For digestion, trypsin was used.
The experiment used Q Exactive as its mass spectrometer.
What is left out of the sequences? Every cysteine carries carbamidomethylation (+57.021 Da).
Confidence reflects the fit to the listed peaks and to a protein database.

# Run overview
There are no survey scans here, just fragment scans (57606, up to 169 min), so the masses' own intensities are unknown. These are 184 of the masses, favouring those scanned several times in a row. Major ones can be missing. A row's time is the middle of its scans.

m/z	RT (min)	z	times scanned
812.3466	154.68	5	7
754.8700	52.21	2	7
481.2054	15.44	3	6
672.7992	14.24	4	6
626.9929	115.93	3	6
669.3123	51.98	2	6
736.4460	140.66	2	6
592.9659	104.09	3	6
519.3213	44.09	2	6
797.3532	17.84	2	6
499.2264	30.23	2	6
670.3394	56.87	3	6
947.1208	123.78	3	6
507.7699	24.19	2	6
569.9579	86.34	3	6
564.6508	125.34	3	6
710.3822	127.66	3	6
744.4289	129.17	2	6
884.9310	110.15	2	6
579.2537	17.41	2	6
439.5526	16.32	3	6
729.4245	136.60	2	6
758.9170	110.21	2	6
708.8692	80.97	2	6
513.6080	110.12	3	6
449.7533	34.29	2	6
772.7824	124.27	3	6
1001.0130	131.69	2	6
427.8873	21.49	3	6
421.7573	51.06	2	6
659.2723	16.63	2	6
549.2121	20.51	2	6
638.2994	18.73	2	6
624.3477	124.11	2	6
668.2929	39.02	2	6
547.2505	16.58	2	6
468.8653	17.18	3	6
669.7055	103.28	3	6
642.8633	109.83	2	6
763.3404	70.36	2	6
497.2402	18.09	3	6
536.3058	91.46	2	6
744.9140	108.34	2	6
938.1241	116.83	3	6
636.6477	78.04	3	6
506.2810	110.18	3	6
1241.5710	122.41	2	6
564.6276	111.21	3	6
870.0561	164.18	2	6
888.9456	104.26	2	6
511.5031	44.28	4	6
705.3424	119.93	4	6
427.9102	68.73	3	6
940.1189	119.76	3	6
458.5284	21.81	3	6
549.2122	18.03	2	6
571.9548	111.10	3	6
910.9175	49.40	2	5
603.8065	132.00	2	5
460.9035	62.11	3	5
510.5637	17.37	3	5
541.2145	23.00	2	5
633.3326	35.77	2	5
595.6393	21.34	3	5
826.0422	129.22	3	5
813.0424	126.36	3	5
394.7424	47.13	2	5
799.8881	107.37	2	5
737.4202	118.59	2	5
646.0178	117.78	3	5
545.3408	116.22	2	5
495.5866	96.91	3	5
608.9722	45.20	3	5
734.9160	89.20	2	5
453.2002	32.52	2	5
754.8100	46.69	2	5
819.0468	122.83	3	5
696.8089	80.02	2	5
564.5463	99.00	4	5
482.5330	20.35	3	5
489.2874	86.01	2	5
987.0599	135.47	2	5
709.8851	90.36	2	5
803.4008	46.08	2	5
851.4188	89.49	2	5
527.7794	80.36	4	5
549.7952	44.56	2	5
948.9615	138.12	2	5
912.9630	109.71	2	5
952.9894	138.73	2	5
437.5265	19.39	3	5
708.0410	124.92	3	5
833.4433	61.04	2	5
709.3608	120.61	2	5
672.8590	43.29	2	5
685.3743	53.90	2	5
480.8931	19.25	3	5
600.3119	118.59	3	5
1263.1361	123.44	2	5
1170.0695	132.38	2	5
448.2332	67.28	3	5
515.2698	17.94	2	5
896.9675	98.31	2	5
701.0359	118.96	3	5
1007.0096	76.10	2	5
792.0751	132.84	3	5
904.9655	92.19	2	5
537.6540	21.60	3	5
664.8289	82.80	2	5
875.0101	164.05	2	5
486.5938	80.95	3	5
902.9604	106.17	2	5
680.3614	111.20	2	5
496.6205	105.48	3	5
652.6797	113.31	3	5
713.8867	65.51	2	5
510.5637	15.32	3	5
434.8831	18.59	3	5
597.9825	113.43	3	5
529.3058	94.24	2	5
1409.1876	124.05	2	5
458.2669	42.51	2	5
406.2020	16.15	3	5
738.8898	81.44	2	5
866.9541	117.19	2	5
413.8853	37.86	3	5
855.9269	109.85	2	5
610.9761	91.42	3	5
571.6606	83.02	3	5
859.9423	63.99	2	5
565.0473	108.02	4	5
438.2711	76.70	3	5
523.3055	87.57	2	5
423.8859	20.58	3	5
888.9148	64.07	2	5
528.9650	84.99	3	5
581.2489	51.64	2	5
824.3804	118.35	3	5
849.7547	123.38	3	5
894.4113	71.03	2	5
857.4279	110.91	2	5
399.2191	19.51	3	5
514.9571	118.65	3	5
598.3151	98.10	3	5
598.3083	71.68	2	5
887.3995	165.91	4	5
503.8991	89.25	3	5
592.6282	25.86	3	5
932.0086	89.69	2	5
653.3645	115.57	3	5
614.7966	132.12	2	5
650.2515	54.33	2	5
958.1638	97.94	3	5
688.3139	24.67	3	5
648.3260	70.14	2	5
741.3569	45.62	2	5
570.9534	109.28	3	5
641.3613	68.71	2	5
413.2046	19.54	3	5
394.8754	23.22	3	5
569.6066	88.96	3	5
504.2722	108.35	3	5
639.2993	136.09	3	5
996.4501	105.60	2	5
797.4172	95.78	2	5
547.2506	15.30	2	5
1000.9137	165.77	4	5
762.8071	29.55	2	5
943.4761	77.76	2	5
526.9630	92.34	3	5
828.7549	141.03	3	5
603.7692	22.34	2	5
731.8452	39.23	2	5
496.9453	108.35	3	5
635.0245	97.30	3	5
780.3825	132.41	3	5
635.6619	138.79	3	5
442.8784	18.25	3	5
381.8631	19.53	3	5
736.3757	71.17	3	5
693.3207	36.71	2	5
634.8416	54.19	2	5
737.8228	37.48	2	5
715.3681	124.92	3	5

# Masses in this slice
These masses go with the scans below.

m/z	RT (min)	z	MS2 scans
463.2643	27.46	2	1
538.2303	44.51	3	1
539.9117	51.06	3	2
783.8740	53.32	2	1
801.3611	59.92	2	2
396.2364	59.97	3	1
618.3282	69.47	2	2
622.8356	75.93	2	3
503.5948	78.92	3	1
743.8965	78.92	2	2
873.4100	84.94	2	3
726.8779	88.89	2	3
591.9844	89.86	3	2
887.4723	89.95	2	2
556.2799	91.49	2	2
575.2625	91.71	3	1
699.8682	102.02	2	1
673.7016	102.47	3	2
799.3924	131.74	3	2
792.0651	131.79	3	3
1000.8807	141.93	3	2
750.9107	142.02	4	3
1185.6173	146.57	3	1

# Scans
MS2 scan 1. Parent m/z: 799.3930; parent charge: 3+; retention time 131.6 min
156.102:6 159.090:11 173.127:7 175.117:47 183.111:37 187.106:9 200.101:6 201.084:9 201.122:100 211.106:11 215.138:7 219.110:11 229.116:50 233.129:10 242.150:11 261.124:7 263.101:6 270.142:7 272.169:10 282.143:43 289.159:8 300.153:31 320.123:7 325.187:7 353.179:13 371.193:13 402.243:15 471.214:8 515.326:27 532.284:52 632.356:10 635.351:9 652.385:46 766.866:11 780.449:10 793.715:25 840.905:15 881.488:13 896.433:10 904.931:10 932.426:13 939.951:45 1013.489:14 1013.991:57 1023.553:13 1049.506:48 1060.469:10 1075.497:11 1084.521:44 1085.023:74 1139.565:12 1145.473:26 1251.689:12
Putative peptide: EVAAFAQFGSDLDAATQHLLNR + a sodium ion in place of a proton (+21.982 Da) (site open)
Probability correct: 90%
Interpreted peaks:
156.102:6 [?] 159.090:11 [?] 173.127:7 [?] 175.117:47 [y1] 183.111:37 [?] 187.106:9 [?] 200.101:6 [int AQ] 201.084:9 [?] 201.122:100 [a2] 211.106:11 [b2-H2O] 215.138:7 [?] 219.110:11 [int AF] 229.116:50 [b2] 233.129:10 [?] 242.150:11 [int VAA] 261.124:7 [?] 263.101:6 [?] 270.142:7 [?] 272.169:10 [?] 282.143:43 [b3-H2O] 289.159:8 [y2] 300.153:31 [b3] 320.123:7 [?] 325.187:7 [?] 353.179:13 [b4-H2O] 371.193:13 [b4] 402.243:15 [y3] 471.214:8 [?] 515.326:27 [y4] 532.284:52 [?] 632.356:10 [?] 635.351:9 [y5-NH3] 652.385:46 [y5] 766.866:11 [y14++] 780.449:10 [y6] 793.715:25 [precursor-NH3+++] 840.905:15 [?] 881.488:13 [y7] 896.433:10 [?] 904.931:10 [?] 932.426:13 [?] 939.951:45 [y17++] 1013.489:14 [y18++] 1013.991:57 [?] 1023.553:13 [y9] 1049.506:48 [?] 1060.469:10 [?] 1075.497:11 [y20-H2O++] 1084.521:44 [y20++] 1085.023:74 [y20++ iso1] 1139.565:12 [?] 1145.473:26 [b11] 1251.689:12 [y11]

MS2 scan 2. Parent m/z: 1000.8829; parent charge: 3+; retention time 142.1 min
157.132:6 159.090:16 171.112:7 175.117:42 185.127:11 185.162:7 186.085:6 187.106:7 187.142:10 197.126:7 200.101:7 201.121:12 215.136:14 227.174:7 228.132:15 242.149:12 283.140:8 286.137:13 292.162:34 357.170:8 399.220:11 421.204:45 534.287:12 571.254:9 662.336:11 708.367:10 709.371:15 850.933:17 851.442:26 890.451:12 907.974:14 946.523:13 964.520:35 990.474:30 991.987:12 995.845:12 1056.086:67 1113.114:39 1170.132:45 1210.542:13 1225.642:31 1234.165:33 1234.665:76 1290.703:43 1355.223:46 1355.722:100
Putative peptide: YKELQDIIAILGLDELSEEDRLVVAR
Probability correct: 90%
Interpreted peaks:
157.132:6 [int IA-CO] 159.090:16 [?] 171.112:7 [int LG] 175.117:42 [y1] 185.127:11 [int IA] 185.162:7 [?] 186.085:6 [?] 187.106:7 [?] 187.142:10 [?] 197.126:7 [?] 200.101:7 [?] 201.121:12 [int LS] 215.136:14 [?] 227.174:7 [int II] 228.132:15 [?] 242.149:12 [int LQ] 283.140:8 [?] 286.137:13 [int GLD] 292.162:34 [b2] 357.170:8 [int LQD] 399.220:11 [int LGLD] 421.204:45 [b3] 534.287:12 [b4] 571.254:9 [?] 662.336:11 [?] 708.367:10 [y12++] 709.371:15 [?] 850.933:17 [y15++] 851.442:26 [y15++ iso1] 890.451:12 [b7] 907.974:14 [?] 946.523:13 [?] 964.520:35 [?] 990.474:30 [?] 991.987:12 [?] 995.845:12 [?] 1056.086:67 [y19++] 1113.114:39 [?] 1170.132:45 [y21++] 1210.542:13 [?] 1225.642:31 [y22-NH3++] 1234.165:33 [y22++] 1234.665:76 [y22++ iso1] 1290.703:43 [y23++] 1355.223:46 [y24++] 1355.722:100 [y24++ iso1]

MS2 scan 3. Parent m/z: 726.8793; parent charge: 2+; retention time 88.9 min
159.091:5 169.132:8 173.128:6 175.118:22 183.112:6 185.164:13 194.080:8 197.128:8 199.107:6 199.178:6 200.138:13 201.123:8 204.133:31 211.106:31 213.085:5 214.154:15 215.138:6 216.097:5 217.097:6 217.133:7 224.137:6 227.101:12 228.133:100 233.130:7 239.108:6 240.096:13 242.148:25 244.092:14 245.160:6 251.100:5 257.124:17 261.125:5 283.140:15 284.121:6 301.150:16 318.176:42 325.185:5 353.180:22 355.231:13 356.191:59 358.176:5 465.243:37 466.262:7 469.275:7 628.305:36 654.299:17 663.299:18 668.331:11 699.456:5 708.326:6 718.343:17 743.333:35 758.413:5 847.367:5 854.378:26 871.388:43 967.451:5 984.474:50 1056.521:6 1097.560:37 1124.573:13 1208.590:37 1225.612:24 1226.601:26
Putative peptide: VQQLLQDYFNGK
Probability correct: 99%
Interpreted peaks:
159.091:5 [?] 169.132:8 [?] 173.128:6 [?] 175.118:22 [?] 183.112:6 [?] 185.164:13 [?] 194.080:8 [?] 197.128:8 [?] 199.107:6 [?] 199.178:6 [?] 200.138:13 [a2] 201.123:8 [?] 204.133:31 [y2] 211.106:31 [b2-NH3] 213.085:5 [?] 214.154:15 [int QL-CO] 215.138:6 [?] 216.097:5 [int QD-CO] 217.097:6 [?] 217.133:7 [?] 224.137:6 [?] 227.101:12 [?] 228.133:100 [b2] 233.130:7 [?] 239.108:6 [?] 240.096:13 [?] 242.148:25 [int QL] 244.092:14 [int QD] 245.160:6 [?] 251.100:5 [?] 257.124:17 [int QQ] 261.125:5 [?] 283.140:15 [?] 284.121:6 [?] 301.150:16 [y3-NH3] 318.176:42 [y3] 325.185:5 [?] 353.180:22 [?] 355.231:13 [int QLL] 356.191:59 [b3] 358.176:5 [?] 465.243:37 [y4] 466.262:7 [?] 469.275:7 [b4] 628.305:36 [y5] 654.299:17 [?] 663.299:18 [?] 668.331:11 [y11-H2O++] 699.456:5 [?] 708.326:6 [?] 718.343:17 [?] 743.333:35 [y6] 758.413:5 [?] 847.367:5 [?] 854.378:26 [?] 871.388:43 [y7] 967.451:5 [y8-NH3] 984.474:50 [y8] 1056.521:6 [?] 1097.560:37 [y9] 1124.573:13 [?] 1208.590:37 [y10-NH3] 1225.612:24 [y10] 1226.601:26 [?]

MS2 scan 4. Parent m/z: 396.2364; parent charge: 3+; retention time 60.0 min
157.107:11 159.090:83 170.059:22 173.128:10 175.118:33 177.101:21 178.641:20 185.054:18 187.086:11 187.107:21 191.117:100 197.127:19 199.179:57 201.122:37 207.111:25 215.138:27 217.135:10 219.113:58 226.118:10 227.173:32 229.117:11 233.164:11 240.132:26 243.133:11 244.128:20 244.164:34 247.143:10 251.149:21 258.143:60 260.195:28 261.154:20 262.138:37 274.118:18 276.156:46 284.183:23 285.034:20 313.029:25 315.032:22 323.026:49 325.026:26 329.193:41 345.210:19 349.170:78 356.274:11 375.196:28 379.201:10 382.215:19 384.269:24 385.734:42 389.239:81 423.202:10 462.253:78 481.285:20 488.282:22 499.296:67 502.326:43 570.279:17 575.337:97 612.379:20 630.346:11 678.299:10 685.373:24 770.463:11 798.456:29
Putative peptide: RKVDWLLEK
Probability correct: 99%
Interpreted peaks:
157.107:11 [?] 159.090:83 [imm(W)] 170.059:22 [?] 173.128:10 [?] 175.118:33 [?] 177.101:21 [?] 178.641:20 [?] 185.054:18 [?] 187.086:11 [?] 187.107:21 [?] 191.117:100 [?] 197.127:19 [?] 199.179:57 [?] 201.122:37 [?] 207.111:25 [?] 215.138:27 [?] 217.135:10 [?] 219.113:58 [?] 226.118:10 [?] 227.173:32 [?] 229.117:11 [?] 233.164:11 [?] 240.132:26 [?] 243.133:11 [?] 244.128:20 [?] 244.164:34 [?] 247.143:10 [?] 251.149:21 [?] 258.143:60 [y2-H2O] 260.195:28 [?] 261.154:20 [?] 262.138:37 [?] 274.118:18 [?] 276.156:46 [y2] 284.183:23 [?] 285.034:20 [?] 313.029:25 [?] 315.032:22 [?] 323.026:49 [?] 325.026:26 [?] 329.193:41 [?] 345.210:19 [?] 349.170:78 [?] 356.274:11 [a3] 375.196:28 [?] 379.201:10 [?] 382.215:19 [?] 384.269:24 [b3] 385.734:42 [?] 389.239:81 [y3] 423.202:10 [?] 462.253:78 [?] 481.285:20 [b4-H2O] 488.282:22 [?] 499.296:67 [b4] 502.326:43 [y4] 570.279:17 [?] 575.337:97 [?] 612.379:20 [?] 630.346:11 [?] 678.299:10 [?] 685.373:24 [b5] 770.463:11 [a6] 798.456:29 [b6]

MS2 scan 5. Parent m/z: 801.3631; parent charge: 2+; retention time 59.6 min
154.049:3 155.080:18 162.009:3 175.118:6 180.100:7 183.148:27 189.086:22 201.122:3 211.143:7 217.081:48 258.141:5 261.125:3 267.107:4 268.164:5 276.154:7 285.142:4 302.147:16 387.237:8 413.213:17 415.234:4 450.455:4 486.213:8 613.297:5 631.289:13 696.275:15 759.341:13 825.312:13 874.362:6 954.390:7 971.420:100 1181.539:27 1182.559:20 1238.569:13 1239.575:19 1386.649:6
Putative peptide: SEFGPLPDQSMHEK
Probability correct: 99%
Interpreted peaks:
154.049:3 [?] 155.080:18 [int GP] 162.009:3 [?] 175.118:6 [?] 180.100:7 [?] 183.148:27 [int PL-CO] 189.086:22 [a2] 201.122:3 [?] 211.143:7 [int PL] 217.081:48 [b2] 258.141:5 [y2-H2O] 261.125:3 [?] 267.107:4 [int HE] 268.164:5 [int GPL] 276.154:7 [y2] 285.142:4 [?] 302.147:16 [int FGP] 387.237:8 [?] 413.213:17 [y3] 415.234:4 [int FGPL] 450.455:4 [?] 486.213:8 [y8++] 613.297:5 [b6-H2O] 631.289:13 [y5] 696.275:15 [int PDQSMH] 759.341:13 [y6] 825.312:13 [?] 874.362:6 [y7] 954.390:7 [y8-NH3] 971.420:100 [y8] 1181.539:27 [y10] 1182.559:20 [?] 1238.569:13 [y11] 1239.575:19 [y11 iso1] 1386.649:6 [?]

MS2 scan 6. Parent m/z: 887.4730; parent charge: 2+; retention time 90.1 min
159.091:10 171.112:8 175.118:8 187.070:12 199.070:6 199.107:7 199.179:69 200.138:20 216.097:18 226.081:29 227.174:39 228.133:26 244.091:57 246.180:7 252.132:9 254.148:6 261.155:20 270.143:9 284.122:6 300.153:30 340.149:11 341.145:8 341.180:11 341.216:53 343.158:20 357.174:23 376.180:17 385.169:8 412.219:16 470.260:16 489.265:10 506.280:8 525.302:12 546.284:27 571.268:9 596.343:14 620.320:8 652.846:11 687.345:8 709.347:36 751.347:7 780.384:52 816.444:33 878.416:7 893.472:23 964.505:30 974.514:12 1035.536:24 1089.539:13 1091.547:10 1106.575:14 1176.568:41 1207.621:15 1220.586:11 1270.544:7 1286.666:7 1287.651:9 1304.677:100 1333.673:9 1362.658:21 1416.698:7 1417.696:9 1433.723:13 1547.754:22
Putative peptide: IINEPTAAAIAYGLDNK
Probability correct: 99%
Interpreted peaks:
159.091:10 [?] 171.112:8 [int GL] 175.118:8 [?] 187.070:12 [?] 199.070:6 [?] 199.107:7 [int PT] 199.179:69 [a2] 200.138:20 [int IN-CO] 216.097:18 [int NE-CO] 226.081:29 [int NE-H2O] 227.174:39 [b2] 228.133:26 [int IN] 244.091:57 [int NE] 246.180:7 [?] 252.132:9 [int PTA-H2O] 254.148:6 [?] 261.155:20 [y2] 270.143:9 [int PTA] 284.122:6 [?] 300.153:30 [?] 340.149:11 [?] 341.145:8 [int NEP] 341.180:11 [int PTAA] 341.216:53 [b3] 343.158:20 [int LDN] 357.174:23 [int INE] 376.180:17 [y3] 385.169:8 [?] 412.219:16 [int PTAAA] 470.260:16 [b4] 489.265:10 [y4] 506.280:8 [?] 525.302:12 [int PTAAAI] 546.284:27 [y5] 571.268:9 [?] 596.343:14 [?] 620.320:8 [?] 652.846:11 [y13++] 687.345:8 [?] 709.347:36 [y6] 751.347:7 [?] 780.384:52 [y7] 816.444:33 [?] 878.416:7 [?] 893.472:23 [y8] 964.505:30 [y9] 974.514:12 [?] 1035.536:24 [y10] 1089.539:13 [?] 1091.547:10 [?] 1106.575:14 [y11] 1176.568:41 [?] 1207.621:15 [y12] 1220.586:11 [?] 1270.544:7 [?] 1286.666:7 [y13-H2O] 1287.651:9 [y13-NH3] 1304.677:100 [y13] 1333.673:9 [?] 1362.658:21 [?] 1416.698:7 [y14-NH3] 1417.696:9 [y14-NH3 iso1] 1433.723:13 [y14] 1547.754:22 [y15]

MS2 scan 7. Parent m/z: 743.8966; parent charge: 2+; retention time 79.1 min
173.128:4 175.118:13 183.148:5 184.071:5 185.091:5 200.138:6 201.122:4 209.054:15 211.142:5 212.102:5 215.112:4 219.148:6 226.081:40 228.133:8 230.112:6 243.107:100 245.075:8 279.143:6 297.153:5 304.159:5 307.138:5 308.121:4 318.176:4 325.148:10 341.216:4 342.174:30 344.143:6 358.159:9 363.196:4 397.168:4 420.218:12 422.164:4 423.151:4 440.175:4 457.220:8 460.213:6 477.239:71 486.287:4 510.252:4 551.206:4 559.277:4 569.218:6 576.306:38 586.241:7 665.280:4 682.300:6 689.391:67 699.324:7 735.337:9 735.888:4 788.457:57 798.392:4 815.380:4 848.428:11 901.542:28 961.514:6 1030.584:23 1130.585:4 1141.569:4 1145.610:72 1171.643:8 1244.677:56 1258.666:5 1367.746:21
Putative peptide: NQVDELVLVGGSTR
Probability correct: 99%
Interpreted peaks:
173.128:4 [?] 175.118:13 [y1] 183.148:5 [?] 184.071:5 [?] 185.091:5 [?] 200.138:6 [int QV-CO] 201.122:4 [?] 209.054:15 [?] 211.142:5 [?] 212.102:5 [?] 215.112:4 [a2] 219.148:6 [?] 226.081:40 [b2-NH3] 228.133:8 [int QV] 230.112:6 [?] 243.107:100 [b2] 245.075:8 [int DE] 279.143:6 [?] 297.153:5 [?] 304.159:5 [?] 307.138:5 [?] 308.121:4 [?] 318.176:4 [?] 325.148:10 [b3-NH3] 341.216:4 [?] 342.174:30 [b3] 344.143:6 [int VDE] 358.159:9 [int DEL] 363.196:4 [y3] 397.168:4 [?] 420.218:12 [y4] 422.164:4 [?] 423.151:4 [?] 440.175:4 [b4-NH3] 457.220:8 [?] 460.213:6 [y5-NH3] 477.239:71 [y5] 486.287:4 [?] 510.252:4 [?] 551.206:4 [?] 559.277:4 [y6-NH3] 569.218:6 [b5-NH3] 576.306:38 [y6] 586.241:7 [b5] 665.280:4 [?] 682.300:6 [b6-NH3] 689.391:67 [y7] 699.324:7 [b6] 735.337:9 [?] 735.888:4 [?] 788.457:57 [y8] 798.392:4 [b7] 815.380:4 [?] 848.428:11 [?] 901.542:28 [y9] 961.514:6 [?] 1030.584:23 [y10] 1130.585:4 [?] 1141.569:4 [?] 1145.610:72 [y11] 1171.643:8 [?] 1244.677:56 [y12] 1258.666:5 [?] 1367.746:21 [?]

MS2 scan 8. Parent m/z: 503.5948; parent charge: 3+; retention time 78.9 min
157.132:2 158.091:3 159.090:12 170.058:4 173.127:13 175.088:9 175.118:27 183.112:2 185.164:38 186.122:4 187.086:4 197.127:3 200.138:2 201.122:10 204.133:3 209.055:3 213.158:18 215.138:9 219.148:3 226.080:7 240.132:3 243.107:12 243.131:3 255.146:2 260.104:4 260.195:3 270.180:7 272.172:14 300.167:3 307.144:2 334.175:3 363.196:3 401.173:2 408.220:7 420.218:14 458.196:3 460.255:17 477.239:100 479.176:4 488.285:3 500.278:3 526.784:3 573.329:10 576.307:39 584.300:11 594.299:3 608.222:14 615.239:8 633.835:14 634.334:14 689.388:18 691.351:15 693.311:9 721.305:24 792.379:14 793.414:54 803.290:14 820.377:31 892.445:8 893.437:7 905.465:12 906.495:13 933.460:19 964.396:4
Relative to scan 7, this peptide measures about 21.98 Da heavier. Shared peaks include that scan's b2, y1, y3, y4, y5, y6 and y7. Shifted by that mass: scan 7's b5 to 608.222, b6 to 721.305, b7 to 820.377.
Putative peptide: NQVDELVLVGGSTR, carrying a sodium ion in place of a proton (+21.982 Da) at an undetermined site
Probability correct: 90%
Interpreted peaks:
157.132:2 [?] 158.091:3 [y1-NH3] 159.090:12 [?] 170.058:4 [?] 173.127:13 [?] 175.088:9 [?] 175.118:27 [y1] 183.112:2 [?] 185.164:38 [int LV-CO] 186.122:4 [?] 187.086:4 [?] 197.127:3 [?] 200.138:2 [?] 201.122:10 [?] 204.133:3 [?] 209.055:3 [?] 213.158:18 [int LV] 215.138:9 [?] 219.148:3 [?] 226.080:7 [b2-NH3] 240.132:3 [?] 243.107:12 [b2] 243.131:3 [?] 255.146:2 [?] 260.104:4 [?] 260.195:3 [?] 270.180:7 [int LVG] 272.172:14 [?] 300.167:3 [?] 307.144:2 [?] 334.175:3 [?] 363.196:3 [y3] 401.173:2 [?] 408.220:7 [?] 420.218:14 [y4] 458.196:3 [?] 460.255:17 [?] 477.239:100 [y5] 479.176:4 [?] 488.285:3 [?] 500.278:3 [?] 526.784:3 [y10++] 573.329:10 [?] 576.307:39 [y6] 584.300:11 [y11++] 594.299:3 [?] 608.222:14 [b5] 615.239:8 [?] 633.835:14 [y12++] 634.334:14 [y12++ iso1] 689.388:18 [y7] 691.351:15 [?] 693.311:9 [a6] 721.305:24 [b6] 792.379:14 [a7] 793.414:54 [?] 803.290:14 [?] 820.377:31 [b7] 892.445:8 [?] 893.437:7 [?] 905.465:12 [a8] 906.495:13 [?] 933.460:19 [b8] 964.396:4 [?]

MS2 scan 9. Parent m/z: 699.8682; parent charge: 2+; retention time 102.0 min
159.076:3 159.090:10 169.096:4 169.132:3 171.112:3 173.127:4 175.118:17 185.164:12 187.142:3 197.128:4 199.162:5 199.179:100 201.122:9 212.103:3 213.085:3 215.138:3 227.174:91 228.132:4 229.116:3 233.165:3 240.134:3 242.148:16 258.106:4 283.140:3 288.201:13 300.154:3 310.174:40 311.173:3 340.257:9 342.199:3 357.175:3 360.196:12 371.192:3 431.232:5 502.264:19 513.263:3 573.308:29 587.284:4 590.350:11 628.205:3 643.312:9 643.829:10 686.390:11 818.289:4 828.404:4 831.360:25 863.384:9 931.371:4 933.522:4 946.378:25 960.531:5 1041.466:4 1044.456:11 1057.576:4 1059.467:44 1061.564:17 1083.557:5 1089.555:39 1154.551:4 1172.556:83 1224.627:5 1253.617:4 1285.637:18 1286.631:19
Putative peptide: ILLLDCPLEYK with a sodium ion in place of a proton (+21.982 Da); the site is not settled
Probability correct: 90%
Interpreted peaks:
159.076:3 [?] 159.090:10 [?] 169.096:4 [?] 169.132:3 [?] 171.112:3 [?] 173.127:4 [?] 175.118:17 [?] 185.164:12 [?] 187.142:3 [?] 197.128:4 [?] 199.162:5 [?] 199.179:100 [a2] 201.122:9 [?] 212.103:3 [?] 213.085:3 [?] 215.138:3 [?] 227.174:91 [b2] 228.132:4 [?] 229.116:3 [?] 233.165:3 [?] 240.134:3 [?] 242.148:16 [?] 258.106:4 [?] 283.140:3 [?] 288.201:13 [?] 300.154:3 [?] 310.174:40 [y2] 311.173:3 [?] 340.257:9 [b3] 342.199:3 [?] 357.175:3 [?] 360.196:12 [?] 371.192:3 [?] 431.232:5 [?] 502.264:19 [?] 513.263:3 [?] 573.308:29 [?] 587.284:4 [?] 590.350:11 [b5] 628.205:3 [?] 643.312:9 [?] 643.829:10 [?] 686.390:11 [?] 818.289:4 [?] 828.404:4 [?] 831.360:25 [?] 863.384:9 [?] 931.371:4 [?] 933.522:4 [?] 946.378:25 [?] 960.531:5 [?] 1041.466:4 [y8-H2O] 1044.456:11 [?] 1057.576:4 [?] 1059.467:44 [y8] 1061.564:17 [a9] 1083.557:5 [?] 1089.555:39 [b9] 1154.551:4 [y9-H2O] 1172.556:83 [y9] 1224.627:5 [?] 1253.617:4 [?] 1285.637:18 [y10] 1286.631:19 [y10 iso1]

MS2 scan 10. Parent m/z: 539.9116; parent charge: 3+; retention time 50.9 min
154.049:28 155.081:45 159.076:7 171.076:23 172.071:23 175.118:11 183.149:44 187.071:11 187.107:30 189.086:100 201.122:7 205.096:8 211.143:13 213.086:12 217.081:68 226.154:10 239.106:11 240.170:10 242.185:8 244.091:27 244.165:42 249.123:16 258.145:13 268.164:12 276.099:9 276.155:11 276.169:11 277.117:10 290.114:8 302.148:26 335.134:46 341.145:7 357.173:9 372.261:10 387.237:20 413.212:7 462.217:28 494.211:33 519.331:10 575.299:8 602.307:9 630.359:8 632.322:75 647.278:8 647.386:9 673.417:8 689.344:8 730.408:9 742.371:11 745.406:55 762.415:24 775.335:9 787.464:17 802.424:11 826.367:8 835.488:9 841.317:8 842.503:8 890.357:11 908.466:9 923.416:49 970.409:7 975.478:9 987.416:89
Against scan 5, this peptide measures about 16.00 Da heavier. The peaks in common include that scan's b2, y2 and y3. Moved by the same mass, divided by the ion's charge: that scan's y5 to 647.278, y6 to 775.335, y7 to 890.357, y8 to 987.416, y8++ to 494.211.
Putative peptide: SEFGPLPDQSM[Oxidation]HEK
Probability correct: 99%
Interpreted peaks:
154.049:28 [?] 155.081:45 [?] 159.076:7 [?] 171.076:23 [?] 172.071:23 [?] 175.118:11 [?] 183.149:44 [?] 187.071:11 [?] 187.107:30 [?] 189.086:100 [a2] 201.122:7 [?] 205.096:8 [?] 211.143:13 [?] 213.086:12 [?] 217.081:68 [b2] 226.154:10 [?] 239.106:11 [?] 240.170:10 [?] 242.185:8 [?] 244.091:27 [?] 244.165:42 [?] 249.123:16 [?] 258.145:13 [y2-H2O] 268.164:12 [int GPL] 276.099:9 [?] 276.155:11 [y2] 276.169:11 [?] 277.117:10 [?] 290.114:8 [?] 302.148:26 [int FGP] 335.134:46 [?] 341.145:7 [int PDQ] 357.173:9 [?] 372.261:10 [?] 387.237:20 [?] 413.212:7 [y3] 462.217:28 [?] 494.211:33 [y8++] 519.331:10 [?] 575.299:8 [?] 602.307:9 [?] 630.359:8 [?] 632.322:75 [?] 647.278:8 [y5] 647.386:9 [?] 673.417:8 [?] 689.344:8 [?] 730.408:9 [?] 742.371:11 [?] 745.406:55 [?] 762.415:24 [?] 775.335:9 [y6] 787.464:17 [?] 802.424:11 [?] 826.367:8 [y7-CH4SO] 835.488:9 [?] 841.317:8 [?] 842.503:8 [?] 890.357:11 [y7] 908.466:9 [?] 923.416:49 [y8-CH4SO] 970.409:7 [?] 975.478:9 [?] 987.416:89 [y8]

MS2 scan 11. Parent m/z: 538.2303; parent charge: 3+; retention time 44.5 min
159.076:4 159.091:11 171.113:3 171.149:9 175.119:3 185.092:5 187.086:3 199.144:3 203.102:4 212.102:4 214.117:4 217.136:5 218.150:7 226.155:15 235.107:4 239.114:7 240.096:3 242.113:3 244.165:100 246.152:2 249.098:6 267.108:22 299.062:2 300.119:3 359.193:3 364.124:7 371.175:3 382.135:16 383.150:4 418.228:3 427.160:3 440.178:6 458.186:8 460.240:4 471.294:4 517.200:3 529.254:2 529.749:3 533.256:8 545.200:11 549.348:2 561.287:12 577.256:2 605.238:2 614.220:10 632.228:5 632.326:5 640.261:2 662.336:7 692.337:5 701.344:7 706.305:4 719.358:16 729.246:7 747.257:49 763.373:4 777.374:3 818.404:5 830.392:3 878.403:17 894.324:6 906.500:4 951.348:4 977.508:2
Putative peptide: HEDYSDFGTTTDPK
Probability correct: 99%
Interpreted peaks:
159.076:4 [int GT] 159.091:11 [?] 171.113:3 [?] 171.149:9 [?] 175.119:3 [?] 185.092:5 [int TT-H2O] 187.086:3 [?] 199.144:3 [?] 203.102:4 [int TT] 212.102:4 [?] 214.117:4 [?] 217.136:5 [?] 218.150:7 [?] 226.155:15 [y2-H2O] 235.107:4 [?] 239.114:7 [a2] 240.096:3 [?] 242.113:3 [?] 244.165:100 [y2] 246.152:2 [?] 249.098:6 [b2-H2O] 267.108:22 [b2] 299.062:2 [?] 300.119:3 [?] 359.193:3 [y3] 364.124:7 [b3-H2O] 371.175:3 [?] 382.135:16 [b3] 383.150:4 [?] 418.228:3 [?] 427.160:3 [?] 440.178:6 [?] 458.186:8 [?] 460.240:4 [y4] 471.294:4 [?] 517.200:3 [a4] 529.254:2 [?] 529.749:3 [?] 533.256:8 [?] 545.200:11 [b4] 549.348:2 [?] 561.287:12 [y5] 577.256:2 [?] 605.238:2 [?] 614.220:10 [b5-H2O] 632.228:5 [b5] 632.326:5 [?] 640.261:2 [?] 662.336:7 [y6] 692.337:5 [?] 701.344:7 [y7-H2O] 706.305:4 [?] 719.358:16 [y7] 729.246:7 [b6-H2O] 747.257:49 [b6] 763.373:4 [?] 777.374:3 [?] 818.404:5 [?] 830.392:3 [?] 878.403:17 [?] 894.324:6 [b7] 906.500:4 [?] 951.348:4 [b8] 977.508:2 [?]

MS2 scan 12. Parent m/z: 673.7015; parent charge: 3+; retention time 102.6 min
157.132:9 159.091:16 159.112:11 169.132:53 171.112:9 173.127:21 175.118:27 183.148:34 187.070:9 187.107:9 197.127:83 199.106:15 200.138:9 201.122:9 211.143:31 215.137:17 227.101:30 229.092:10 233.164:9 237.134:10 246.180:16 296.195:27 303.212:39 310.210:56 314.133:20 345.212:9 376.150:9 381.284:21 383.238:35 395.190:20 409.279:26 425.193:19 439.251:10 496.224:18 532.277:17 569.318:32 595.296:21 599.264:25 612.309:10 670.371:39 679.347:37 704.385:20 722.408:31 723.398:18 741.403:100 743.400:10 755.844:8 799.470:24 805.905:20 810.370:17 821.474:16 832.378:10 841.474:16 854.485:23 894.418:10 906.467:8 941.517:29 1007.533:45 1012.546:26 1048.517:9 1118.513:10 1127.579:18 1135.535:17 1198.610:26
Putative peptide: VPVLPESVADASIATWHVK
Probability correct: 99%
Interpreted peaks:
157.132:9 [?] 159.091:16 [imm(W)] 159.112:11 [int SV-CO] 169.132:53 [a2] 171.112:9 [int VA] 173.127:21 [int SI-CO] 175.118:27 [?] 183.148:34 [int LP-CO] 187.070:9 [int AD] 187.107:9 [int SV] 197.127:83 [b2] 199.106:15 [int PE-CO] 200.138:9 [?] 201.122:9 [int SI] 211.143:31 [int LP] 215.137:17 [?] 227.101:30 [int PE] 229.092:10 [?] 233.164:9 [?] 237.134:10 [int HV] 246.180:16 [y2] 296.195:27 [b3] 303.212:39 [?] 310.210:56 [int PVL] 314.133:20 [int PES] 345.212:9 [?] 376.150:9 [?] 381.284:21 [a4] 383.238:35 [y3] 395.190:20 [?] 409.279:26 [b4] 425.193:19 [int TWH] 439.251:10 [int VLPE] 496.224:18 [?] 532.277:17 [?] 569.318:32 [y4] 595.296:21 [?] 599.264:25 [int PESVAD] 612.309:10 [?] 670.371:39 [y5] 679.347:37 [?] 704.385:20 [b7-H2O] 722.408:31 [b7] 723.398:18 [y6-H2O] 741.403:100 [y6] 743.400:10 [?] 755.844:8 [?] 799.470:24 [?] 805.905:20 [y15++] 810.370:17 [?] 821.474:16 [b8] 832.378:10 [?] 841.474:16 [?] 854.485:23 [y7] 894.418:10 [?] 906.467:8 [?] 941.517:29 [y8] 1007.533:45 [b10] 1012.546:26 [y9] 1048.517:9 [?] 1118.513:10 [?] 1127.579:18 [y10] 1135.535:17 [?] 1198.610:26 [y11]

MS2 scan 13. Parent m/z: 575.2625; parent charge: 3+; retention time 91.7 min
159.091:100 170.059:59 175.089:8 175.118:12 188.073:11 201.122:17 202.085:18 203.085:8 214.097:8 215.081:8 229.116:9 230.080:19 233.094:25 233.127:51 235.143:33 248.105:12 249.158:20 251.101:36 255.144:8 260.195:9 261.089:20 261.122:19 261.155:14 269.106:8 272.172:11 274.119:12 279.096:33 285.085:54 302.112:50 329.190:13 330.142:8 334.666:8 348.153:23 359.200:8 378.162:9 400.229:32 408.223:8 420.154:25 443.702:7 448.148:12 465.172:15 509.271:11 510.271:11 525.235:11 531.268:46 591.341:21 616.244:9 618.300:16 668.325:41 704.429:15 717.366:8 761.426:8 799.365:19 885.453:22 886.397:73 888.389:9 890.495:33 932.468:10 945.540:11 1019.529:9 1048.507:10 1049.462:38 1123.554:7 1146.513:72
Putative peptide: WDYLPYSMHMAGPR
Probability correct: 99%
Interpreted peaks:
159.091:100 [imm(W)] 170.059:59 [?] 175.089:8 [int MA-CO] 175.118:12 [y1] 188.073:11 [?] 201.122:17 [?] 202.085:18 [?] 203.085:8 [int MA] 214.097:8 [?] 215.081:8 [?] 229.116:9 [?] 230.080:19 [?] 233.094:25 [?] 233.127:51 [int PY-CO] 235.143:33 [?] 248.105:12 [?] 249.158:20 [?] 251.101:36 [int YS] 255.144:8 [y2-NH3] 260.195:9 [?] 261.089:20 [?] 261.122:19 [int PY] 261.155:14 [?] 269.106:8 [int MH] 272.172:11 [y2] 274.119:12 [a2] 279.096:33 [int DY] 285.085:54 [?] 302.112:50 [b2] 329.190:13 [y3] 330.142:8 [int PYS-H2O] 334.666:8 [y6++] 348.153:23 [int PYS] 359.200:8 [?] 378.162:9 [?] 400.229:32 [y4] 408.223:8 [?] 420.154:25 [?] 443.702:7 [y8++] 448.148:12 [?] 465.172:15 [b3] 509.271:11 [?] 510.271:11 [?] 525.235:11 [y9++] 531.268:46 [y5] 591.341:21 [?] 616.244:9 [?] 618.300:16 [?] 668.325:41 [y6] 704.429:15 [?] 717.366:8 [?] 761.426:8 [?] 799.365:19 [y7] 885.453:22 [?] 886.397:73 [y8] 888.389:9 [?] 890.495:33 [?] 932.468:10 [?] 945.540:11 [?] 1019.529:9 [?] 1048.507:10 [?] 1049.462:38 [y9] 1123.554:7 [?] 1146.513:72 [y10]

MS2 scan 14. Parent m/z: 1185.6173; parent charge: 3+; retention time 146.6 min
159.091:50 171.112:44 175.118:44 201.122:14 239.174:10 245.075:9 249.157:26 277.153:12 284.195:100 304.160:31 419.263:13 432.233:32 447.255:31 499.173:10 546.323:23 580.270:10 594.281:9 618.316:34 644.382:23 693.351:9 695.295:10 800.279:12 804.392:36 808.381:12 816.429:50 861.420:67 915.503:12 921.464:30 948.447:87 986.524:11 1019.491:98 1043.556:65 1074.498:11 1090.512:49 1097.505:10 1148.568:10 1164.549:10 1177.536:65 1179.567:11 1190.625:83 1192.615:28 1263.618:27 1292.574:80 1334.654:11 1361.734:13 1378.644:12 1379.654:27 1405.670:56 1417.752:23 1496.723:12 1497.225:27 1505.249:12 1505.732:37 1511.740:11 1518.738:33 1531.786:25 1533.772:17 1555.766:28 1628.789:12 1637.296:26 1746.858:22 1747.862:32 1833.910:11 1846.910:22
Putative peptide: GILYVDEVNLLDDHLVDILLDSAASGWNTVER
Probability correct: 90%
Interpreted peaks:
159.091:50 [imm(W)] 171.112:44 [b2] 175.118:44 [y1] 201.122:14 [int TV] 239.174:10 [?] 245.075:9 [int DE] 249.157:26 [int LY-CO] 277.153:12 [int LY] 284.195:100 [b3] 304.160:31 [y2] 419.263:13 [a4] 432.233:32 [?] 447.255:31 [b4] 499.173:10 [?] 546.323:23 [b5] 580.270:10 [y11-H2O++] 594.281:9 [?] 618.316:34 [y5] 644.382:23 [?] 693.351:9 [?] 695.295:10 [?] 800.279:12 [?] 804.392:36 [y6] 808.381:12 [?] 816.429:50 [y15++] 861.420:67 [y7] 915.503:12 [?] 921.464:30 [?] 948.447:87 [y8] 986.524:11 [?] 1019.491:98 [y9] 1043.556:65 [?] 1074.498:11 [?] 1090.512:49 [y10] 1097.505:10 [?] 1148.568:10 [?] 1164.549:10 [?] 1177.536:65 [y11] 1179.567:11 [?] 1190.625:83 [?] 1192.615:28 [?] 1263.618:27 [?] 1292.574:80 [y12] 1334.654:11 [?] 1361.734:13 [?] 1378.644:12 [?] 1379.654:27 [?] 1405.670:56 [y13] 1417.752:23 [?] 1496.723:12 [y27-NH3++] 1497.225:27 [y27-NH3++ iso1] 1505.249:12 [y27++] 1505.732:37 [?] 1511.740:11 [?] 1518.738:33 [y14] 1531.786:25 [?] 1533.772:17 [?] 1555.766:28 [?] 1628.789:12 [?] 1637.296:26 [?] 1746.858:22 [y16] 1747.862:32 [y16 iso1] 1833.910:11 [?] 1846.910:22 [?]

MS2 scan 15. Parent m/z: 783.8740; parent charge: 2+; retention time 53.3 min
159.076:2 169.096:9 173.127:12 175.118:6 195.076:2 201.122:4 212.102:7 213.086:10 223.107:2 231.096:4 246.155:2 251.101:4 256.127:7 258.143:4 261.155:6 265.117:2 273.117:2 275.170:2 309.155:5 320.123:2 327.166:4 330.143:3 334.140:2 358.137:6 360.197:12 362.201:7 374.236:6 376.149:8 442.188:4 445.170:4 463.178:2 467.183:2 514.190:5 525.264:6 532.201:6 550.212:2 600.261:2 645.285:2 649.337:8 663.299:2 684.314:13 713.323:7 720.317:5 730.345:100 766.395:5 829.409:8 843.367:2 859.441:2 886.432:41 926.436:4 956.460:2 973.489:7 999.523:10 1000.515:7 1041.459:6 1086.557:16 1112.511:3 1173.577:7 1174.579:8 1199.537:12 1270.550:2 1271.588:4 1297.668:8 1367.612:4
Putative peptide: ETYSSLGVPAN[Deamidated]SNAR
Probability correct: 85%
Interpreted peaks:
159.076:2 [?] 169.096:9 [int PA] 173.127:12 [int SL-CO] 175.118:6 [y1] 195.076:2 [?] 201.122:4 [int SL] 212.102:7 [?] 213.086:10 [b2-H2O] 223.107:2 [int YS-CO] 231.096:4 [b2] 246.155:2 [y2] 251.101:4 [int YS] 256.127:7 [?] 258.143:4 [int SLG] 261.155:6 [?] 265.117:2 [int TY] 273.117:2 [int SNA] 275.170:2 [?] 309.155:5 [?] 320.123:2 [?] 327.166:4 [?] 330.143:3 [?] 334.140:2 [?] 358.137:6 [?] 360.197:12 [y3] 362.201:7 [?] 374.236:6 [?] 376.149:8 [b3-H2O] 442.188:4 [?] 445.170:4 [?] 463.178:2 [b4-H2O] 467.183:2 [?] 514.190:5 [?] 525.264:6 [?] 532.201:6 [?] 550.212:2 [b5-H2O] 600.261:2 [?] 645.285:2 [?] 649.337:8 [?] 663.299:2 [b6-H2O] 684.314:13 [?] 713.323:7 [y7-NH3] 720.317:5 [b7-H2O] 730.345:100 [y7] 766.395:5 [?] 829.409:8 [y8] 843.367:2 [?] 859.441:2 [?] 886.432:41 [y9] 926.436:4 [?] 956.460:2 [?] 973.489:7 [?] 999.523:10 [y10] 1000.515:7 [?] 1041.459:6 [?] 1086.557:16 [y11] 1112.511:3 [?] 1173.577:7 [y12] 1174.579:8 [y12 iso1] 1199.537:12 [?] 1270.550:2 [?] 1271.588:4 [?] 1297.668:8 [?] 1367.612:4 [?]

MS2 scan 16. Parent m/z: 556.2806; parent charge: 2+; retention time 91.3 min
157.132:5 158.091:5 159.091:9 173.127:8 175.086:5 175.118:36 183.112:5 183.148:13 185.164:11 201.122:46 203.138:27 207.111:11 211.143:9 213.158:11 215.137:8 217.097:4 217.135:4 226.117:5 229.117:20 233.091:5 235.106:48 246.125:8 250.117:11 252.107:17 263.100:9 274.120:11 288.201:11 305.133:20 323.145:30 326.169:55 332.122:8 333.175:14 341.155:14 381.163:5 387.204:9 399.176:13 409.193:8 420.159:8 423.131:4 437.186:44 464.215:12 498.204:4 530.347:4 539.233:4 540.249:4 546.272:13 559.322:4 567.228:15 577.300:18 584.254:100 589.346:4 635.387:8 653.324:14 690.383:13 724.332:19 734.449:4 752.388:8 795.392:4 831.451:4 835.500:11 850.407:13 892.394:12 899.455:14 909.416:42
Putative peptide: unknown

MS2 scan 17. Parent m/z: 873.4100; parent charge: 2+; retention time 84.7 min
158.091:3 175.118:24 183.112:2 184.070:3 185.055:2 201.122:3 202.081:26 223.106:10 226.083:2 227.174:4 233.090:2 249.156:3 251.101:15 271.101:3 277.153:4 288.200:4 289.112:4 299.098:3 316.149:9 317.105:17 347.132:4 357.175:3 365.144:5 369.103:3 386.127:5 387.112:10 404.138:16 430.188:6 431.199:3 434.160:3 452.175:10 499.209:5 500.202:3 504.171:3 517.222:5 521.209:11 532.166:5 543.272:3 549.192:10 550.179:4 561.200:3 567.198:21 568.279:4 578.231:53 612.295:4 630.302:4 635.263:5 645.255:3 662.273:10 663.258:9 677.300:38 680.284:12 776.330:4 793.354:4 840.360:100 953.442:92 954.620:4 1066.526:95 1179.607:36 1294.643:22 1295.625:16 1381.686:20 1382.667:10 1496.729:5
Putative peptide: no reliable match

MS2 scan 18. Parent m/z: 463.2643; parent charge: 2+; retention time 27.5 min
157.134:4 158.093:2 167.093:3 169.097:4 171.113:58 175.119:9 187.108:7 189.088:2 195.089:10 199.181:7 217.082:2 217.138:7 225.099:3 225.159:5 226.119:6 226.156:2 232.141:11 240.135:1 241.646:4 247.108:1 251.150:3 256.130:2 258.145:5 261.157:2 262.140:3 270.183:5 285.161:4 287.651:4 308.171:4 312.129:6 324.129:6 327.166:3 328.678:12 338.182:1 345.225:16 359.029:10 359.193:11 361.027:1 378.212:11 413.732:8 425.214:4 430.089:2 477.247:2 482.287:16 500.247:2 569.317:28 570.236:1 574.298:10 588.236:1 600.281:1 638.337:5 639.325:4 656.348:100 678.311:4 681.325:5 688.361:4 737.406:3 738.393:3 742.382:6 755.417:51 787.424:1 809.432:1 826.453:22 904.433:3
Putative peptide: VAVSSHLGR
Probability correct: 99%
Interpreted peaks:
157.134:4 [?] 158.093:2 [y1-NH3] 167.093:3 [?] 169.097:4 [int VS-H2O] 171.113:58 [b2] 175.119:9 [y1] 187.108:7 [int VS] 189.088:2 [?] 195.089:10 [?] 199.181:7 [?] 217.082:2 [?] 217.138:7 [?] 225.099:3 [int SH] 225.159:5 [?] 226.119:6 [?] 226.156:2 [?] 232.141:11 [y2] 240.135:1 [int AVS-H2O] 241.646:4 [y4++] 247.108:1 [?] 251.150:3 [int HL] 256.130:2 [?] 258.145:5 [int AVS] 261.157:2 [?] 262.140:3 [?] 270.183:5 [b3] 285.161:4 [y5++] 287.651:4 [?] 308.171:4 [int HLG] 312.129:6 [int SSH] 324.129:6 [?] 327.166:3 [?] 328.678:12 [y6++] 338.182:1 [int SHL] 345.225:16 [y3] 359.029:10 [?] 359.193:11 [?] 361.027:1 [?] 378.212:11 [y7++] 413.732:8 [y8++] 425.214:4 [int SSHL] 430.089:2 [?] 477.247:2 [?] 482.287:16 [y4] 500.247:2 [?] 569.317:28 [y5] 570.236:1 [?] 574.298:10 [?] 588.236:1 [?] 600.281:1 [?] 638.337:5 [y6-H2O] 639.325:4 [y6-NH3] 656.348:100 [y6] 678.311:4 [?] 681.325:5 [?] 688.361:4 [?] 737.406:3 [y7-H2O] 738.393:3 [y7-NH3] 742.382:6 [?] 755.417:51 [y7] 787.424:1 [?] 809.432:1 [y8-NH3] 826.453:22 [y8] 904.433:3 [?]

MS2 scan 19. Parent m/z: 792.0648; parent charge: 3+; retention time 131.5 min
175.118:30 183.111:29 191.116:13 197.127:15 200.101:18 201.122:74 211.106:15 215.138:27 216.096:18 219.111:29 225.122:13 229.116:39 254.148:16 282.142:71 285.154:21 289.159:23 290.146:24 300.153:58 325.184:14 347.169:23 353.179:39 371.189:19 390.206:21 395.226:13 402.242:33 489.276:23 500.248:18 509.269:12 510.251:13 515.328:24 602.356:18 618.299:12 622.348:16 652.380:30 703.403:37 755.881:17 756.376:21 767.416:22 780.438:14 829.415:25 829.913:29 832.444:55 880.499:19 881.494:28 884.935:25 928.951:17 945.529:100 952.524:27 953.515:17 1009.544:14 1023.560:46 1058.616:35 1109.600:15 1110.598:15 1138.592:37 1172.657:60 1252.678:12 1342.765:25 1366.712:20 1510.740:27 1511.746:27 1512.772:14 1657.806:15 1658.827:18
Against scan 1, this peptide measures about 21.98 Da lighter. The peaks in common include scan 1's y1, y2, y3, y4, y5, y6, y7 and y9. Moved by the same mass, divided by the ion's charge: scan 1's y14++ to 755.881, y17++ to 928.951.
Putative peptide: EVAAFAQFGSDLDAATQHLLNR
Probability correct: 99%
Interpreted peaks:
175.118:30 [y1] 183.111:29 [?] 191.116:13 [int AF-CO] 197.127:15 [?] 200.101:18 [int AQ] 201.122:74 [a2] 211.106:15 [b2-H2O] 215.138:27 [?] 216.096:18 [?] 219.111:29 [int AF] 225.122:13 [?] 229.116:39 [b2] 254.148:16 [?] 282.142:71 [b3-H2O] 285.154:21 [?] 289.159:23 [y2] 290.146:24 [int AAF] 300.153:58 [b3] 325.184:14 [?] 347.169:23 [int FAQ] 353.179:39 [b4-H2O] 371.189:19 [b4] 390.206:21 [?] 395.226:13 [?] 402.242:33 [y3] 489.276:23 [?] 500.248:18 [b5-H2O] 509.269:12 [?] 510.251:13 [?] 515.328:24 [y4] 602.356:18 [?] 618.299:12 [?] 622.348:16 [?] 652.380:30 [y5] 703.403:37 [?] 755.881:17 [y14++] 756.376:21 [y14++ iso1] 767.416:22 [?] 780.438:14 [y6] 829.415:25 [y15++] 829.913:29 [y15++ iso1] 832.444:55 [?] 880.499:19 [?] 881.494:28 [y7] 884.935:25 [y16-NH3++] 928.951:17 [y17++] 945.529:100 [?] 952.524:27 [y8] 953.515:17 [?] 1009.544:14 [?] 1023.560:46 [y9] 1058.616:35 [?] 1109.600:15 [?] 1110.598:15 [?] 1138.592:37 [y10] 1172.657:60 [?] 1252.678:12 [?] 1342.765:25 [?] 1366.712:20 [y12] 1510.740:27 [y14] 1511.746:27 [y14 iso1] 1512.772:14 [?] 1657.806:15 [y15] 1658.827:18 [?]

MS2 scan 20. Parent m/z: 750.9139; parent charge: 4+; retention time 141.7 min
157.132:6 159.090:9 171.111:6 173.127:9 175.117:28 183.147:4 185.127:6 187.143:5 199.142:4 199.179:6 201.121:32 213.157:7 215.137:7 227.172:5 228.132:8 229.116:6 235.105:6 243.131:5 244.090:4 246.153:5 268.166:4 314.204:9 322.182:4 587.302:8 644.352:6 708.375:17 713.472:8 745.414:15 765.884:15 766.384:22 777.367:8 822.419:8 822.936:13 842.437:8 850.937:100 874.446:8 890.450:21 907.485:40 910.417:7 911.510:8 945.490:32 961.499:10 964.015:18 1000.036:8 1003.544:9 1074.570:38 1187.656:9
The same neutral mass as scan 2, at another charge and at about the same time. Shared peaks include that scan's b7, y1, y12++ and y15++.
Putative peptide: YKELQDIIAILGLDELSEEDRLVVAR
Probability correct: 90%
Interpreted peaks:
157.132:6 [int IA-CO] 159.090:9 [?] 171.111:6 [int LG] 173.127:9 [int LS-CO] 175.117:28 [y1] 183.147:4 [?] 185.127:6 [int IA] 187.143:5 [?] 199.142:4 [int VV] 199.179:6 [int II-CO] 201.121:32 [int LS] 213.157:7 [int LV] 215.137:7 [int EL-CO] 227.172:5 [int II] 228.132:8 [?] 229.116:6 [int DI] 235.105:6 [?] 243.131:5 [int EL] 244.090:4 [int QD] 246.153:5 [y2] 268.166:4 [?] 314.204:9 [?] 322.182:4 [?] 587.302:8 [y10++] 644.352:6 [?] 708.375:17 [y12++] 713.472:8 [y6] 745.414:15 [?] 765.884:15 [y13++] 766.384:22 [y13++ iso1] 777.367:8 [b6] 822.419:8 [y14++] 822.936:13 [?] 842.437:8 [y15-NH3++] 850.937:100 [y15++] 874.446:8 [?] 890.450:21 [b7] 907.485:40 [y16++] 910.417:7 [?] 911.510:8 [?] 945.490:32 [?] 961.499:10 [?] 964.015:18 [y17++] 1000.036:8 [?] 1003.544:9 [b8] 1074.570:38 [b9] 1187.656:9 [b10]

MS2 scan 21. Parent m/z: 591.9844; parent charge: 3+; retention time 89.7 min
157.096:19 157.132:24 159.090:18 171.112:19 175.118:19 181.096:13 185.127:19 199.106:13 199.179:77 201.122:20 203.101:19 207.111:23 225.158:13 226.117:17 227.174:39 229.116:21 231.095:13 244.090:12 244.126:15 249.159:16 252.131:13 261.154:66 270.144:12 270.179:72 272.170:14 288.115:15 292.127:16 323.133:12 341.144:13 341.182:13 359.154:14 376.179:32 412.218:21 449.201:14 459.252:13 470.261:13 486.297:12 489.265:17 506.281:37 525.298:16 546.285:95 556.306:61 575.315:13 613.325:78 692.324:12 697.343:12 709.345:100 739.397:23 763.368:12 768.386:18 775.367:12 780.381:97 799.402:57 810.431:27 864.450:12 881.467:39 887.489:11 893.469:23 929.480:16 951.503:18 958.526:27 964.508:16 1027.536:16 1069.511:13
Same neutral mass as scan 6, in a different charge state and at about the same time. Shared peaks include scan 6's y2, y3, y4, y5, y6, y7, y8 and y9.
Putative peptide: IINEPTAAAIAYGLDNK
Probability correct: 99%
Interpreted peaks:
157.096:19 [?] 157.132:24 [int AI-CO] 159.090:18 [?] 171.112:19 [int GL] 175.118:19 [?] 181.096:13 [int PT-H2O] 185.127:19 [int AI] 199.106:13 [int PT] 199.179:77 [a2] 201.122:20 [int LD-CO] 203.101:19 [?] 207.111:23 [?] 225.158:13 [?] 226.117:17 [?] 227.174:39 [b2] 229.116:21 [int LD] 231.095:13 [?] 244.090:12 [int NE] 244.126:15 [y2-NH3] 249.159:16 [?] 252.131:13 [int PTA-H2O] 261.154:66 [y2] 270.144:12 [int PTA] 270.179:72 [?] 272.170:14 [?] 288.115:15 [?] 292.127:16 [int AYG] 323.133:12 [int NEP-H2O] 341.144:13 [int NEP] 341.182:13 [int PTAA] 359.154:14 [y3-NH3] 376.179:32 [y3] 412.218:21 [int PTAAA] 449.201:14 [int YGLD] 459.252:13 [?] 470.261:13 [b4] 486.297:12 [?] 489.265:17 [y4] 506.281:37 [?] 525.298:16 [int PTAAAI] 546.285:95 [y5] 556.306:61 [?] 575.315:13 [?] 613.325:78 [?] 692.324:12 [y6-NH3] 697.343:12 [?] 709.345:100 [y6] 739.397:23 [b7] 763.368:12 [?] 768.386:18 [?] 775.367:12 [?] 780.381:97 [y7] 799.402:57 [?] 810.431:27 [b8] 864.450:12 [b9-NH3] 881.467:39 [b9] 887.489:11 [?] 893.469:23 [y8] 929.480:16 [?] 951.503:18 [?] 958.526:27 [?] 964.508:16 [y9] 1027.536:16 [?] 1069.511:13 [?]

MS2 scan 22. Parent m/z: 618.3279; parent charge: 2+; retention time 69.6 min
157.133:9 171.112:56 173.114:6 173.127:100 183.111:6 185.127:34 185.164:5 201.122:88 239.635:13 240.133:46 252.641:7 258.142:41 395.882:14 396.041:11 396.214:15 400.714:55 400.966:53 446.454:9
Putative peptide: no peptide assigned

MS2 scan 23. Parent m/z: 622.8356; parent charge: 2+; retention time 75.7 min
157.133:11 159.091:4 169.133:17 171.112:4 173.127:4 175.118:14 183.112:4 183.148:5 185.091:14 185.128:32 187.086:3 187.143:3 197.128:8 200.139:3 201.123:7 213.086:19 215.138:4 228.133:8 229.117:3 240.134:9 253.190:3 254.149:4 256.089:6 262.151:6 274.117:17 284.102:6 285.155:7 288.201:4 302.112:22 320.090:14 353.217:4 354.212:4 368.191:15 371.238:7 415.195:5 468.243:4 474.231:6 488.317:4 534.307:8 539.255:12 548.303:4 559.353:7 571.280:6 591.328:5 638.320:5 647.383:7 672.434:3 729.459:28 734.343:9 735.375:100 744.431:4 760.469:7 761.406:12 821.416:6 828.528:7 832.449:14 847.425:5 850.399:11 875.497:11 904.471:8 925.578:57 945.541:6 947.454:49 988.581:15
Putative peptide: DGM[Oxidation]PVGIAVTLR
Probability correct: 99%
Interpreted peaks:
157.133:11 [?] 159.091:4 [?] 169.133:17 [?] 171.112:4 [?] 173.127:4 [?] 175.118:14 [y1] 183.112:4 [?] 183.148:5 [?] 185.091:14 [?] 185.128:32 [?] 187.086:3 [?] 187.143:3 [?] 197.128:8 [?] 200.139:3 [?] 201.123:7 [?] 213.086:19 [?] 215.138:4 [?] 228.133:8 [?] 229.117:3 [?] 240.134:9 [?] 253.190:3 [?] 254.149:4 [int PVG] 256.089:6 [b3-CH4SO] 262.151:6 [?] 274.117:17 [?] 284.102:6 [?] 285.155:7 [?] 288.201:4 [y2] 302.112:22 [?] 320.090:14 [b3] 353.217:4 [?] 354.212:4 [?] 368.191:15 [?] 371.238:7 [y3-H2O] 415.195:5 [?] 468.243:4 [?] 474.231:6 [?] 488.317:4 [y4] 534.307:8 [?] 539.255:12 [?] 548.303:4 [?] 559.353:7 [y5] 571.280:6 [?] 591.328:5 [?] 638.320:5 [?] 647.383:7 [?] 672.434:3 [y6] 729.459:28 [y7] 734.343:9 [?] 735.375:100 [?] 744.431:4 [?] 760.469:7 [?] 761.406:12 [?] 821.416:6 [?] 828.528:7 [y8] 832.449:14 [?] 847.425:5 [?] 850.399:11 [?] 875.497:11 [?] 904.471:8 [?] 925.578:57 [y9] 945.541:6 [?] 947.454:49 [?] 988.581:15 [?]

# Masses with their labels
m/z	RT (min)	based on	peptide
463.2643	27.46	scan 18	VAVSSHLGR
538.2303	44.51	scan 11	HEDYSDFGTTTDPK
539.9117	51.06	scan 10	SEFGPLPDQSM[Oxidation]HEK
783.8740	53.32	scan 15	ETYSSLGVPAN[Deamidated]SNAR
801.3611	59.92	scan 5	SEFGPLPDQSMHEK
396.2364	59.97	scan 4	RKVDWLLEK
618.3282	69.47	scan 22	unassigned
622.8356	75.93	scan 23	DGM[Oxidation]PVGIAVTLR
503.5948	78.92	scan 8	NQVDELVLVGGSTR + a sodium ion in place of a proton (+21.982 Da) (site open)
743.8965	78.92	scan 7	NQVDELVLVGGSTR
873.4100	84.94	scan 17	unassigned
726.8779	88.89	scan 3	VQQLLQDYFNGK
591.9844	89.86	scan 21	IINEPTAAAIAYGLDNK
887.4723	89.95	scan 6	IINEPTAAAIAYGLDNK
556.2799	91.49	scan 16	unassigned
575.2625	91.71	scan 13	WDYLPYSMHMAGPR
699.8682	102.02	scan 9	ILLLDCPLEYK with a sodium ion in place of a proton (+21.982 Da); the site is not settled
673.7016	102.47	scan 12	VPVLPESVADASIATWHVK
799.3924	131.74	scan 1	EVAAFAQFGSDLDAATQHLLNR with a sodium ion in place of a proton (+21.982 Da) (unlocalised)
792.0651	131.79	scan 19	EVAAFAQFGSDLDAATQHLLNR
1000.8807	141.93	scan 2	YKELQDIIAILGLDELSEEDRLVVAR
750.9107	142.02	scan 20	YKELQDIIAILGLDELSEEDRLVVAR
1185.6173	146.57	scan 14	GILYVDEVNLLDDHLVDILLDSAASGWNTVER